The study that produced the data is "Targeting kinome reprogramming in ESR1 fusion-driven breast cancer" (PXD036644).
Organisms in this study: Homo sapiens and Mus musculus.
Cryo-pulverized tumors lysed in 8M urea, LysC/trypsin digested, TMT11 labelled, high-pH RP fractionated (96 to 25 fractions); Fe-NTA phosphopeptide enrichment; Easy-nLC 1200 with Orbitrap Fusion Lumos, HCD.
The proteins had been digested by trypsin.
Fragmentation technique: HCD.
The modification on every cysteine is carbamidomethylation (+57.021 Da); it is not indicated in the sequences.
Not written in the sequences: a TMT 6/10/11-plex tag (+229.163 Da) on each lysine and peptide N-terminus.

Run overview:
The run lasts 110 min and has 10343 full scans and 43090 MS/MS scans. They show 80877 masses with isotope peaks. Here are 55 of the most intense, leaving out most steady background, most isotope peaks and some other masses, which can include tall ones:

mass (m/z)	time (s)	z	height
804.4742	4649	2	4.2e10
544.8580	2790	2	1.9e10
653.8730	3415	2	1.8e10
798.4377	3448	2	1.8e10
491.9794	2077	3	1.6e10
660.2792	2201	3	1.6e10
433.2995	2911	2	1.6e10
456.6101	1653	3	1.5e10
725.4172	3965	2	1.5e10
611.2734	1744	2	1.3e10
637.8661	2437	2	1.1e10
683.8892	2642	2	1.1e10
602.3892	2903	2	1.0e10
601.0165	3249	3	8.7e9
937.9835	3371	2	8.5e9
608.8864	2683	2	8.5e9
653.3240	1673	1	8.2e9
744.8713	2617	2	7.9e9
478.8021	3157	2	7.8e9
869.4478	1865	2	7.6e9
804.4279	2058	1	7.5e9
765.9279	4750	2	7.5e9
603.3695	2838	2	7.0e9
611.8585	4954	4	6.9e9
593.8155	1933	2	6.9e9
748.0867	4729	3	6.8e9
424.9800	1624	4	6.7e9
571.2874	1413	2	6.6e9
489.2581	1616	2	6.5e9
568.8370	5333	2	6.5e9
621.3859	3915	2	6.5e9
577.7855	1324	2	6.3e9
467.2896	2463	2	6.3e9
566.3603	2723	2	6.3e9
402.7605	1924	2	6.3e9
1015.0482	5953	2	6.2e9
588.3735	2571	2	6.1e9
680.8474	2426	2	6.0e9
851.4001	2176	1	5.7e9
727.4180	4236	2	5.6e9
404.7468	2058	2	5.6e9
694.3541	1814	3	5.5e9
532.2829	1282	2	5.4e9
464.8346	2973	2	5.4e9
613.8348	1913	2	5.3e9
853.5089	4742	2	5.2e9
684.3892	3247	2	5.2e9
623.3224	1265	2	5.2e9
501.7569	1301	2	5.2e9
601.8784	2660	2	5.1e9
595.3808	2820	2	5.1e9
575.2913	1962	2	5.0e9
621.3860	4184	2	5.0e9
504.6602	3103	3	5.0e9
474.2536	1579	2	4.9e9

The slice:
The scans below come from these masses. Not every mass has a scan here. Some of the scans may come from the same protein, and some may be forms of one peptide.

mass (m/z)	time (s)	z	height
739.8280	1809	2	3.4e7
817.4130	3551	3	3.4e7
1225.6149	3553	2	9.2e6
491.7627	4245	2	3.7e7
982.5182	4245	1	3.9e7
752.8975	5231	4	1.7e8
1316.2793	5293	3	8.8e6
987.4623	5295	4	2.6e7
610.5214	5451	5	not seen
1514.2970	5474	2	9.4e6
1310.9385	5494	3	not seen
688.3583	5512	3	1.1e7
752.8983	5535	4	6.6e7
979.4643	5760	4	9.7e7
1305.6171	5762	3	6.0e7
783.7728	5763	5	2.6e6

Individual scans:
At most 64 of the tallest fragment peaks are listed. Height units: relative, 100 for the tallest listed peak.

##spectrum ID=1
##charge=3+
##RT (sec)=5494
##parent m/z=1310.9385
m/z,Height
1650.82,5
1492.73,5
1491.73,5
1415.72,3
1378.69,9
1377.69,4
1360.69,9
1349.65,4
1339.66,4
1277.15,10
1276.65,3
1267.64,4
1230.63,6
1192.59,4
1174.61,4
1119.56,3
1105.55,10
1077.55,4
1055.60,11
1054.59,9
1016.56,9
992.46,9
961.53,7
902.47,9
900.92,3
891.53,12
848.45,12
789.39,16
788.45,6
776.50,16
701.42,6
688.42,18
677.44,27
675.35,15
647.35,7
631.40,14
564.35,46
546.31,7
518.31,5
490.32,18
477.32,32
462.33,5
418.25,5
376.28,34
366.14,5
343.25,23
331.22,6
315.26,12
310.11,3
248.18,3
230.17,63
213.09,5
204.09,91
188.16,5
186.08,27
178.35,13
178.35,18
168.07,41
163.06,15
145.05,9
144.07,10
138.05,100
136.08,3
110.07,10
Ion assignments: 376.28 y1 +K | 477.32 y2 +T | 631.40 y4 +PG | 688.42 y5 +G | 848.45 y6 +C | 961.53 y7 +I | 1230.63 y10 +GPD | 1377.69 y11 +F | 343.25 b1 +L | 490.32 b2 +F | 701.42 b4 +PN | 788.45 b5 +S | 1016.56 b7 +LD | 1360.69 b10 +QTD | 1491.73 b11 +M | 900.92 b14++ +HGD | 315.26 a1 | 462.33 a2 | 310.11 int(HGD) | 110.07 imm. H | 136.08 imm. Y | 230.17 intact tag | 1492.73 b11 isotope
Peptide call: LFPNSLDQTDMHGDSEYNIM[+15.9949]FGPDICGPGTK [strong]

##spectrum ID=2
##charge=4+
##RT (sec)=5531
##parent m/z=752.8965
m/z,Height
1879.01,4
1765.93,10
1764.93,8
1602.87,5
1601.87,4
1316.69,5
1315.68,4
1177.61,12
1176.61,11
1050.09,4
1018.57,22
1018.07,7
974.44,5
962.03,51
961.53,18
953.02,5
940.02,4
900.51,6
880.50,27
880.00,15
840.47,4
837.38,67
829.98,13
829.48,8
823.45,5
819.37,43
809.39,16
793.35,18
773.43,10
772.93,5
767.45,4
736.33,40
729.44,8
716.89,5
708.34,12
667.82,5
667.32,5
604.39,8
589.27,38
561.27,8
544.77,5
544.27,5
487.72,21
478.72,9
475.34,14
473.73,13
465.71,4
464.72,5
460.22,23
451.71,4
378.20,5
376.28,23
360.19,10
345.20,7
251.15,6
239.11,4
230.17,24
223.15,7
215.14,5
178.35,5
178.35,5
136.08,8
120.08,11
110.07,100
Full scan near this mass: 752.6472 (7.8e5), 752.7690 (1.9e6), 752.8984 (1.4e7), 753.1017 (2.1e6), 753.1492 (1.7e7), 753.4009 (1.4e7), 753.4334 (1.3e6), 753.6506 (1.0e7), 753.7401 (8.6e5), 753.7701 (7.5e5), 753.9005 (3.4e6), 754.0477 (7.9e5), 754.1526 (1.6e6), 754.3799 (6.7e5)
Ion assignments: 376.28 y1 +K | 475.34 y2 +V | 604.39 y3 +E | 767.45 y4 +Y | 1176.61 y8 | 772.93 y11++ +IVR | 829.48 y12++ +L | 880.00 y13++ +T | 961.53 y14++ +Y | 1018.07 y15++ +L | 345.20 b1 +D | 460.22 b2 +D | 589.27 b3 +E | 736.33 b4 +F | 837.38 b5 +T | 974.44 b6 +H | 487.72 b6++ | 544.27 b7++ +L | 1315.68 y9-NH3 | 953.02 y14-NH3++ | 819.37 b5-H2O | 478.72 b6-H2O++ | 667.32 b9-H2O++ | 561.27 a3 | 708.34 a4 | 809.39 a5 | 215.14 int(TL) | 223.15 int(HL-CO) | 239.11 int(TH) | 251.15 int(HL) | 360.19 int(LYT-H2O) | 378.20 int(LYT) | 110.07 imm. H | 120.08 imm. F | 136.08 imm. Y | 230.17 intact tag | 544.77 b7++ isotope | 667.82 b9-H2O++ isotope | 829.98 y12++ isotope | 880.50 y13++ isotope | 1177.61 y8 isotope | 1316.69 y9-NH3 isotope
Peptide call: DDEFTHLYTLIVRPD[-18.0106]NTYEVK [moderate] / DDEFTHLYTLIVRPDNT[-18.0106]YEVK [very weak]

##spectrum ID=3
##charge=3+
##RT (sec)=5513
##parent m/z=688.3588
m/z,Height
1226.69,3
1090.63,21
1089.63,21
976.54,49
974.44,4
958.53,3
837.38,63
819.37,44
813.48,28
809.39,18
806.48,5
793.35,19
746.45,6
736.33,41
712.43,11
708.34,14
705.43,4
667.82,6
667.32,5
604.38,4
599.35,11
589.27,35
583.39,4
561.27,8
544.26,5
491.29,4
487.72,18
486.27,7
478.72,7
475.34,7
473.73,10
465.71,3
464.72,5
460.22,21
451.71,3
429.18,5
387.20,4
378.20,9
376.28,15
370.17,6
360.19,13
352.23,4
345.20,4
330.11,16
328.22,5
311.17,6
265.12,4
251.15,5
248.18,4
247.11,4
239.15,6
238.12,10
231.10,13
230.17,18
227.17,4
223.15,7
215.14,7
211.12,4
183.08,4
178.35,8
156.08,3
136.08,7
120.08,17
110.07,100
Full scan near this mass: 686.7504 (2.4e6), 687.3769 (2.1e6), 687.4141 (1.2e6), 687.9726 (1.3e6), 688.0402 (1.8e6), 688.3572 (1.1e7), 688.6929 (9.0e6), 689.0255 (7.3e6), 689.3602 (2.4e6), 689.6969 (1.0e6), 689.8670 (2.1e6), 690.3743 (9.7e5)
Ion assignments: 231.10 y2 +PD | 387.20 y3 +R | 486.27 y4 +V | 599.35 y5 +I | 712.43 y6 +L | 813.48 y7 +T | 976.54 y8 +Y | 1089.63 y9 +L | 1226.69 y10 +H | 345.20 b1 +D | 460.22 b2 +D | 589.27 b3 +E | 736.33 b4 +F | 837.38 b5 +T | 974.44 b6 +H | 487.72 b6++ | 544.26 b7++ +L | 370.17 y3-NH3 | 958.53 y8-H2O | 819.37 b5-H2O | 478.72 b6-H2O++ | 667.32 b9-H2O++ | 561.27 a3 | 708.34 a4 | 809.39 a5 | 215.14 int(TL) | 223.15 int(HL-CO) | 227.17 int(LI) | 247.11 int(YT-H2O) | 251.15 int(HL) | 265.12 int(YT) | 328.22 int(TLI) | 360.19 int(LYT-H2O) | 378.20 int(LYT) | 491.29 int(LYTL) | 110.07 imm. H | 120.08 imm. F | 136.08 imm. Y | 230.17 intact tag | 667.82 b9-H2O++ isotope | 1090.63 y9 isotope
Peptide call: DDEFTHLYTLIVRPD [very strong]

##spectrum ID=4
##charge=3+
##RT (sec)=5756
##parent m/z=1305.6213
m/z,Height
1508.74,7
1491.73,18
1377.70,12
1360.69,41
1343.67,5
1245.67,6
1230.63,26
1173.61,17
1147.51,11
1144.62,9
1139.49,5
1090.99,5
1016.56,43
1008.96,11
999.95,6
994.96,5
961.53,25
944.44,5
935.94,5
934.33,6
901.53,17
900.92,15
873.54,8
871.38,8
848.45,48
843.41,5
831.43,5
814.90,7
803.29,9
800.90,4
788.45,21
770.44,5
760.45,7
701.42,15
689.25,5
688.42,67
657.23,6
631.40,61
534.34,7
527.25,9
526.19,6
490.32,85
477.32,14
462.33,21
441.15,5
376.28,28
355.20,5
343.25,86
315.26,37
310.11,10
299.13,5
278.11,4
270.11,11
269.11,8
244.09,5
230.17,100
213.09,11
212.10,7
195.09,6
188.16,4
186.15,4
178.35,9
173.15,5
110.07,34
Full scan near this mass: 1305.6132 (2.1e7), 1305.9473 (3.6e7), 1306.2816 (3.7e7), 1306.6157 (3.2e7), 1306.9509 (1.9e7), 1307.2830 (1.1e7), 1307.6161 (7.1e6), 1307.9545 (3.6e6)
Against scan 1, the neutral mass is about 15.95 Da lighter. Shared peaks include scan 1's y1, y2, y4, y5, y6, y7, y10 and y11.
Ion assignments: 376.28 y1 +K | 477.32 y2 +T | 534.34 y3 +G | 631.40 y4 +P | 688.42 y5 +G | 848.45 y6 +C | 961.53 y7 +I | 1173.61 y9 +PD | 1230.63 y10 +G | 1377.70 y11 +F | 1508.74 y12 +M | 343.25 b1 +L | 490.32 b2 +F | 701.42 b4 +PN | 788.45 b5 +S | 901.53 b6 +L | 1016.56 b7 +D | 1144.62 b8 +Q | 1245.67 b9 +T | 1360.69 b10 +D | 1491.73 b11 +M | 814.90 b12++ +H | 843.41 b13++ +G | 900.92 b14++ +D | 944.44 b15++ +S | 1008.96 b16++ +E | 1147.51 b18++ +YN | 831.43 y6-NH3 | 770.44 b5-H2O | 1343.67 b10-NH3 | 935.94 b15-NH3++ | 999.95 b16-H2O++ | 315.26 a1 | 462.33 a2 | 760.45 a5 | 873.54 a6 | 195.09 int(HG) | 212.10 int(PN) | 213.09 int(PD) | 244.09 int(DQ) | 269.11 int(MH) | 270.11 int(GPD) | 278.11 int(YN) | 299.13 int(PNS) | 310.11 int(HGD) | 441.15 int(DMHG) | 527.25 int(PNSLD) | 110.07 imm. H | 230.17 intact tag
Peptide call: LFPNSLDQTDMHGDSEYNIMFGPDICGPGTK [very strong]

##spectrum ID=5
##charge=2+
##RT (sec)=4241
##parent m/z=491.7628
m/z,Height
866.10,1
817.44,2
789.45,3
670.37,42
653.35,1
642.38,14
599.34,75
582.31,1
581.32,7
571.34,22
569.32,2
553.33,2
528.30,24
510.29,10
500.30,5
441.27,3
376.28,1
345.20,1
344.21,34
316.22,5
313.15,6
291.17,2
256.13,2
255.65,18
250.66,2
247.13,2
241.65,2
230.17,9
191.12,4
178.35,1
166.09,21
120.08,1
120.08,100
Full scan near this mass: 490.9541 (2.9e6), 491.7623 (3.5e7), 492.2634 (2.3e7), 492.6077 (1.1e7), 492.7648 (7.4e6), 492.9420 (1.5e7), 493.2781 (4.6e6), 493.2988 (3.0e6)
Ion assignments: 166.09 y1 +F | 313.15 y2 +F | 344.21 b1 +N | 441.27 b2 +P | 528.30 b3 +S | 599.34 b4 +A | 670.37 b5 +A | 817.44 b6 +F | 510.29 b3-H2O | 581.32 b4-H2O | 582.31 b4-NH3 | 653.35 b5-NH3 | 316.22 a1 | 500.30 a3 | 571.34 a4 | 642.38 a5 | 789.45 a6 | 256.13 int(PSA) | 120.08 imm. F | 230.17 intact tag
Peptide call: NPSAAFF [very strong]

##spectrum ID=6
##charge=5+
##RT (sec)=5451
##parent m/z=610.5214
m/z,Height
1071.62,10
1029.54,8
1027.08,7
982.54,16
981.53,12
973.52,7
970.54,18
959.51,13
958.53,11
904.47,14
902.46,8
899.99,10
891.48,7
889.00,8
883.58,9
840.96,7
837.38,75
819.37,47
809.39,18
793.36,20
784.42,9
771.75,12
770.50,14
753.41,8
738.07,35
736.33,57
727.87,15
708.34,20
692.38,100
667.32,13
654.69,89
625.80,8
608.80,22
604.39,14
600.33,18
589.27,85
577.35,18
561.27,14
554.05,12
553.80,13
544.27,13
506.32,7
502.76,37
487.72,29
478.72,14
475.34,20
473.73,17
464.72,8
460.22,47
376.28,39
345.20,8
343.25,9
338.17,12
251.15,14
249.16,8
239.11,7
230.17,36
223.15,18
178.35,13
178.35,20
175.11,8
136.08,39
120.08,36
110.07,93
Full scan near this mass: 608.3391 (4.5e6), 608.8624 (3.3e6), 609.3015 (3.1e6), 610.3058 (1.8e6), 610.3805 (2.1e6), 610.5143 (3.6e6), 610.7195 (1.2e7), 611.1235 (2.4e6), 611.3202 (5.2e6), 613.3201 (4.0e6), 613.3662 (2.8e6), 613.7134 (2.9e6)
Compared with scan 3, the neutral mass is about 985.52 Da heavier. Recurring here: that scan's b1, b2, b3, b4, b5, b6++ and b7++.
Ion assignments: 376.28 y1 +K | 475.34 y2 +V | 604.39 y3 +E | 982.54 y6 +NTY | 608.80 y8++ +PD[+21.9819] | 899.99 y13++ | 600.33 y13+++ | 981.53 y14++ +Y | 654.69 y14+++ | 692.38 y15+++ +L | 738.07 y16+++ +H | 771.75 y17+++ +T | 345.20 b1 +D | 460.22 b2 +D | 589.27 b3 +E | 736.33 b4 +F | 837.38 b5 +T | 487.72 b6++ +H | 544.27 b7++ +L | 625.80 b8++ +Y | 727.87 y10-NH3++ | 784.42 y11-NH3++ | 840.96 y12-NH3++ | 891.48 y13-NH3++ | 819.37 b5-H2O | 478.72 b6-H2O++ | 667.32 b9-H2O++ | 561.27 a3 | 708.34 a4 | 809.39 a5 | 223.15 int(HL-CO) | 239.11 int(TH) | 251.15 int(HL) | 110.07 imm. H | 120.08 imm. F | 136.08 imm. Y | 230.17 intact tag
Peptide call: DDEFTHLYTLIVRPDNTYEVK with a sodium ion in place of a proton (+21.982 Da) (unlocalised) [strong]

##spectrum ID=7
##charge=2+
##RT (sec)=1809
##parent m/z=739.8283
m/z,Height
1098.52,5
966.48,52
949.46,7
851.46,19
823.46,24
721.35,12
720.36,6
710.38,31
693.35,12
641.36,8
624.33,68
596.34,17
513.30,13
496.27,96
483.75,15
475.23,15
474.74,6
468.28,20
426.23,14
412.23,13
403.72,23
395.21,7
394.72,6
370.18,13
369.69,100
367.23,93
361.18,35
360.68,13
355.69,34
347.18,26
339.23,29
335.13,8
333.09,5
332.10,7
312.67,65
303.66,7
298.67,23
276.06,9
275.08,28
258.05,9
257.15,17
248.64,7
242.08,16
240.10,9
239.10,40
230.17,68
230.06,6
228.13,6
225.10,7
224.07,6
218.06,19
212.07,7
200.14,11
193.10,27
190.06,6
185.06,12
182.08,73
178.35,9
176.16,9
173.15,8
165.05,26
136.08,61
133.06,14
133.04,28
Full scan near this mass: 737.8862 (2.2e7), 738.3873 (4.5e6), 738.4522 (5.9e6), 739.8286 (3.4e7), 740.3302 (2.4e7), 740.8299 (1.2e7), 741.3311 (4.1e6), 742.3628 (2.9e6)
Ion assignments: 182.08 y1 +Y | 239.10 y2 +G | 367.23 b1 +H | 496.27 b2 +E | 624.33 b3 +Q | 851.46 b5 +NI | 426.23 b5++ | 966.48 b6 +D | 483.75 b6++ | 335.13 y4-H2O | 720.36 b4-H2O | 721.35 b4-NH3 | 949.46 b6-NH3 | 474.74 b6-H2O++ | 475.23 b6-NH3++ | 339.23 a1 | 468.28 a2 | 596.34 a3 | 823.46 a5 | 190.06 int(CG-CO) | 200.14 int(NI-CO) | 218.06 int(CG) | 228.13 int(NI) | 275.08 int(CGG) | 276.06 int(DC) | 332.10 int(CGGG) | 333.09 int(DCG) | 133.04 imm. C(cam) | 136.08 imm. Y | 230.17 intact tag
Peptide call: HEQNIDCGGGY [very strong]

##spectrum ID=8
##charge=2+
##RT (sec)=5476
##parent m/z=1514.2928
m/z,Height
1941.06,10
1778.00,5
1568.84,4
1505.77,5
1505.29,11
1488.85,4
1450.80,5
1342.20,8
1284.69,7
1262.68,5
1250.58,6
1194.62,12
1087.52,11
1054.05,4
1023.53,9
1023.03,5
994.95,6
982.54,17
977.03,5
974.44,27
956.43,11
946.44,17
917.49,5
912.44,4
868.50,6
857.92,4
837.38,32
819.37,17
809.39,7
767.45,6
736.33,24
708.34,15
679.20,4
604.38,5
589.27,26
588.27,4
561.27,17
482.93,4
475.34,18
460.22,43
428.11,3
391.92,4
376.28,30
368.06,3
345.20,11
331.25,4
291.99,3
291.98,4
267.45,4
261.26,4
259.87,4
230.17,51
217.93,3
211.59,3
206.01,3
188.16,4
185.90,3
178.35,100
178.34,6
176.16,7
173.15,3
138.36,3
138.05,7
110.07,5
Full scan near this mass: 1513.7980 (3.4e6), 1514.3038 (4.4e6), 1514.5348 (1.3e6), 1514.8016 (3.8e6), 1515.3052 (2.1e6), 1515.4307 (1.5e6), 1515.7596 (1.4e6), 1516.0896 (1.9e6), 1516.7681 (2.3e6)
Ion assignments: 376.28 y1 +K | 475.34 y2 +V | 604.38 y3 +E | 767.45 y4 +Y | 868.50 y5 +T | 982.54 y6 +N | 1194.62 y8 +PD | 1778.00 y13 | 1941.06 y14 +Y | 1284.69 y19++ | 1342.20 y20++ +D | 345.20 b1 +D | 460.22 b2 +D | 589.27 b3 +E | 736.33 b4 +F | 837.38 b5 +T | 974.44 b6 +H | 1087.52 b7 +L | 1250.58 b8 +Y | 917.49 b13++ | 1023.53 b15++ +PD | 819.37 b5-H2O | 956.43 b6-H2O | 561.27 a3 | 708.34 a4 | 809.39 a5 | 946.44 a6 | 1505.29 precursor-H2O++ | 1505.77 precursor-NH3++ | 110.07 imm. H | 230.17 intact tag
Peptide call: DDEFTHLYTLIVR[+0.9840]PDNTYEVK [very weak]

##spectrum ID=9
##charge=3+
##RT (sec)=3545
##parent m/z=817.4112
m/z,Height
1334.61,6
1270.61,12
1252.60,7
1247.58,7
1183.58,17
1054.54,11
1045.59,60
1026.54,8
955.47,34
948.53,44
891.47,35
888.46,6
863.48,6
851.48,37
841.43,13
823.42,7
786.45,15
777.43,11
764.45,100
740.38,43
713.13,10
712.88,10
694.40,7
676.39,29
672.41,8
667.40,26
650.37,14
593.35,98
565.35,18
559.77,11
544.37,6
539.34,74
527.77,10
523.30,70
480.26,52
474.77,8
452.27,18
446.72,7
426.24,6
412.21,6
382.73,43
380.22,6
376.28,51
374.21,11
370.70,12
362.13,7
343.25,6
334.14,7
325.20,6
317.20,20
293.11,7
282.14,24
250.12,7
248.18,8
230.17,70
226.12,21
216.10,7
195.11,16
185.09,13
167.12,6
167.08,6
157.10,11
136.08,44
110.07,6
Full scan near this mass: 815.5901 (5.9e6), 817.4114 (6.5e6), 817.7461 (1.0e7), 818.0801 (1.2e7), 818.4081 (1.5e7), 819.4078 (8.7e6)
Ion assignments: 376.28 y1 +K | 539.34 y2 +Y | 667.40 y3 +Q | 764.45 y4 +P | 382.73 y4++ | 851.48 y5 +S | 426.24 y5++ | 948.53 y6 +P | 474.77 y6++ | 1045.59 y7 +P | 523.30 y7++ | 317.20 b1 +S | 480.26 b2 +Y | 593.35 b3 +L | 740.38 b4 +M[+15.9949] | 841.43 b5 +T | 955.47 b6 +N | 1247.58 b8 +YE | 1334.61 b9 +S | 650.37 y3-NH3 | 374.21 y4-NH3++ | 676.39 b4-CH4SO | 777.43 b5-CH4SO | 823.42 b5-H2O | 891.47 b6-CH4SO | 1054.54 b7-CH4SO | 1183.58 b8-CH4SO | 1270.61 b9-CH4SO | 452.27 a2 | 565.35 a3 | 157.10 int(PS-CO) | 167.08 int(PS-H2O) | 167.12 int(PP-CO) | 185.09 int(PS) | 195.11 int(PP) | 216.10 int(TN) | 226.12 int(PQ) | 282.14 int(PPS) | 293.11 int(YE) | 136.08 imm. Y | 230.17 intact tag
Peptide call: SYLM[+15.9949]TNYESAPPSPQYK [very strong]

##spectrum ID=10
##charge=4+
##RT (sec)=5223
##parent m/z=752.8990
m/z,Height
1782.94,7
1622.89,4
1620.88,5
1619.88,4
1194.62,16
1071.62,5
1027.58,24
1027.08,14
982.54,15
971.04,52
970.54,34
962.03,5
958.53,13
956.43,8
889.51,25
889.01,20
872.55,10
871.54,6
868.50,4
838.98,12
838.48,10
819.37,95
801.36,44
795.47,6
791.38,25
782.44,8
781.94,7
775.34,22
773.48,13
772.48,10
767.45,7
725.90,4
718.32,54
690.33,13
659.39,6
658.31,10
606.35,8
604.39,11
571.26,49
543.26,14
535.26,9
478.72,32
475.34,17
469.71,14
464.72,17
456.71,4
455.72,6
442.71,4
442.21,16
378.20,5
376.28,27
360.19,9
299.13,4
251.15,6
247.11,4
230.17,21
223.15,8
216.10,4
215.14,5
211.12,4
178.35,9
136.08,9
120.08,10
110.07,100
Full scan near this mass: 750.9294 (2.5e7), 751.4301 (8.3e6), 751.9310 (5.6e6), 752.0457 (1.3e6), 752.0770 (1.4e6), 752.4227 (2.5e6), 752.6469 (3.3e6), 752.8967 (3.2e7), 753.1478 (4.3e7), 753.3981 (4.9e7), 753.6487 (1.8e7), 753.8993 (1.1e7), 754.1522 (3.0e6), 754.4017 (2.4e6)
Ion assignments: 376.28 y1 +K | 475.34 y2 +V | 604.39 y3 +E | 767.45 y4 +Y | 868.50 y5 +T | 982.54 y6 +N | 1194.62 y8 +PD | 781.94 y11++ +IVR | 838.48 y12++ +L | 889.01 y13++ +T | 970.54 y14++ +Y | 1027.08 y15++ +L | 442.21 b2 +D[-18.0106]D | 571.26 b3 +E | 718.32 b4 +F | 819.37 b5 +T | 956.43 b6 +H | 478.72 b6++ | 535.26 b7++ +L | 962.03 y14-NH3++ | 801.36 b5-H2O | 469.71 b6-H2O++ | 658.31 b9-H2O++ | 543.26 a3 | 690.33 a4 | 791.38 a5 | 215.14 int(TL) | 216.10 int(NT) | 223.15 int(HL-CO) | 251.15 int(HL) | 360.19 int(LYT-H2O) | 378.20 int(LYT) | 110.07 imm. H | 120.08 imm. F | 136.08 imm. Y | 230.17 intact tag | 782.44 y11++ isotope | 838.98 y12++ isotope | 889.51 y13++ isotope | 971.04 y14++ isotope | 1027.58 y15++ isotope
Peptide call: D[-18.0106]DEFTHLYTLIVRPDNTYEVK [weak] / DD[-18.0106]EFTHLYTLIVRPDNTYEVK [weak]

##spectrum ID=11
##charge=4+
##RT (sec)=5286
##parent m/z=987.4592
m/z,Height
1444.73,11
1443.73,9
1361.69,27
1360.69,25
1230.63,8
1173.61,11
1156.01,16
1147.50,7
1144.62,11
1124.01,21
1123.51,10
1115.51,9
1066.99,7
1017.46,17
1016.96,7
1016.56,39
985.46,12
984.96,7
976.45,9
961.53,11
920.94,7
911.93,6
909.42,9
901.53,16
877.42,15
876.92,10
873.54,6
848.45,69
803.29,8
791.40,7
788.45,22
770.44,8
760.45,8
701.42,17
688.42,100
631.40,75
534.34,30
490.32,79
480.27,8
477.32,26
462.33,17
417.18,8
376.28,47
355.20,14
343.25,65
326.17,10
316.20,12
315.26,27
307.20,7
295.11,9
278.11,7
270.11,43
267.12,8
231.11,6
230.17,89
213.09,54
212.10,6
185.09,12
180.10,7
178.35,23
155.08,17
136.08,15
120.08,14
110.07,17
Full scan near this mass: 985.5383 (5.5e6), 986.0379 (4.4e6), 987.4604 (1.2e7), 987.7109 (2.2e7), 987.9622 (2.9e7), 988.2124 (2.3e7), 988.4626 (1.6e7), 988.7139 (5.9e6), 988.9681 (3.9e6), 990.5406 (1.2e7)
Compared with scan 1, the neutral mass is about 16.01 Da heavier. Shared peaks include that scan's b10, y1, y2, y4, y5, y6, y7 and y10.
Ion assignments: 376.28 y1 +K | 477.32 y2 +T | 534.34 y3 +G | 631.40 y4 +P | 316.20 y4++ | 688.42 y5 +G | 848.45 y6 +C | 961.53 y7 +I | 1173.61 y9 +PD | 1230.63 y10 +G | 1123.51 y18++ | 343.25 b1 +L | 490.32 b2 +F | 701.42 b4 +PN | 788.45 b5 +S | 901.53 b6 +L | 1016.56 b7 +D | 1144.62 b8 +Q | 1360.69 b10 +TD | 1016.96 b16++ | 307.20 y4-H2O++ | 770.44 b5-H2O | 1443.73 b11-CH4SO | 315.26 a1 | 462.33 a2 | 760.45 a5 | 873.54 a6 | 155.08 int(GP) | 185.09 int(PD-CO) | 212.10 int(PN) | 213.09 int(PD) | 267.12 int(M[+15.9949]F-CO) | 270.11 int(GPD) | 278.11 int(YN) | 295.11 int(M[+15.9949]F) | 326.17 int(PDI) | 417.18 int(FGPD) | 110.07 imm. H | 120.08 imm. F | 136.08 imm. Y | 230.17 intact tag | 1017.46 b16++ isotope | 1124.01 y18++ isotope | 1361.69 b10 isotope | 1444.73 b11-CH4SO isotope
Peptide call: LFPNSLDQTDM[+15.9949]HGDSEYNIM[+15.9949]FGPDICGPGTK [very strong]

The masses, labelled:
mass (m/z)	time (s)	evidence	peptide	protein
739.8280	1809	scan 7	HEQNIDCGGGY	CALR
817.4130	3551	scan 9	SYLM[+15.9949]TNYESAPPSPQYK	GGCT
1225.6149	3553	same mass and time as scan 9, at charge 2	SYLM[+15.9949]TNYESAPPSPQYK	GGCT
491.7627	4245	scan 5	NPSAAFF	GGCT
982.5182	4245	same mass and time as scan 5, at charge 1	NPSAAFF	GGCT
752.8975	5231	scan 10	D[-18.0106]DEFTHLYTLIVRPDNTYEVK (site uncertain)	CALR
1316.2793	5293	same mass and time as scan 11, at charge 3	LFPNSLDQTDM[+15.9949]HGDSEYNIM[+15.9949]FGPDICGPGTK	CALR
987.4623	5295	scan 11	LFPNSLDQTDM[+15.9949]HGDSEYNIM[+15.9949]FGPDICGPGTK	CALR
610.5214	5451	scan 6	DDEFTHLYTLIVRPDNTYEVK and a sodium ion in place of a proton (+21.982 Da), position not fixed by the fragments	CALR
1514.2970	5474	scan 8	DDEFTHLYTLIVR[+0.9840]PDNTYEVK (only a guess)	CALR, if the peptide is right
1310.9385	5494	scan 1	LFPNSLDQTDMHGDSEYNIM[+15.9949]FGPDICGPGTK	CALR
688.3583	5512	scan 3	DDEFTHLYTLIVRPD	CALR
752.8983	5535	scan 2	DDEFTHLYTLIVRPD[-18.0106]NTYEVK (site uncertain)	CALR
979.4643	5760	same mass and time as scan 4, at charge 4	LFPNSLDQTDMHGDSEYNIMFGPDICGPGTK	CALR
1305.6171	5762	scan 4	LFPNSLDQTDMHGDSEYNIMFGPDICGPGTK	CALR
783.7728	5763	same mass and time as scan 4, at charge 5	LFPNSLDQTDMHGDSEYNIMFGPDICGPGTK	CALR

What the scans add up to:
- Scans 1, 2, 3, 4, 6, 7, 10 and 11: 4 peptides of Calreticulin (CALR, P27797, Homo sapiens). These scans cover residues 99-109, 112-142 and 165-185 of its 417 residues. Scan 8 may belong here too.
- Scans 5 and 9: 2 peptides of Gamma-glutamylcyclotransferase (GGCT, O75223, Homo sapiens). These scans cover residues 35-41 and 124-140 of its 188 residues.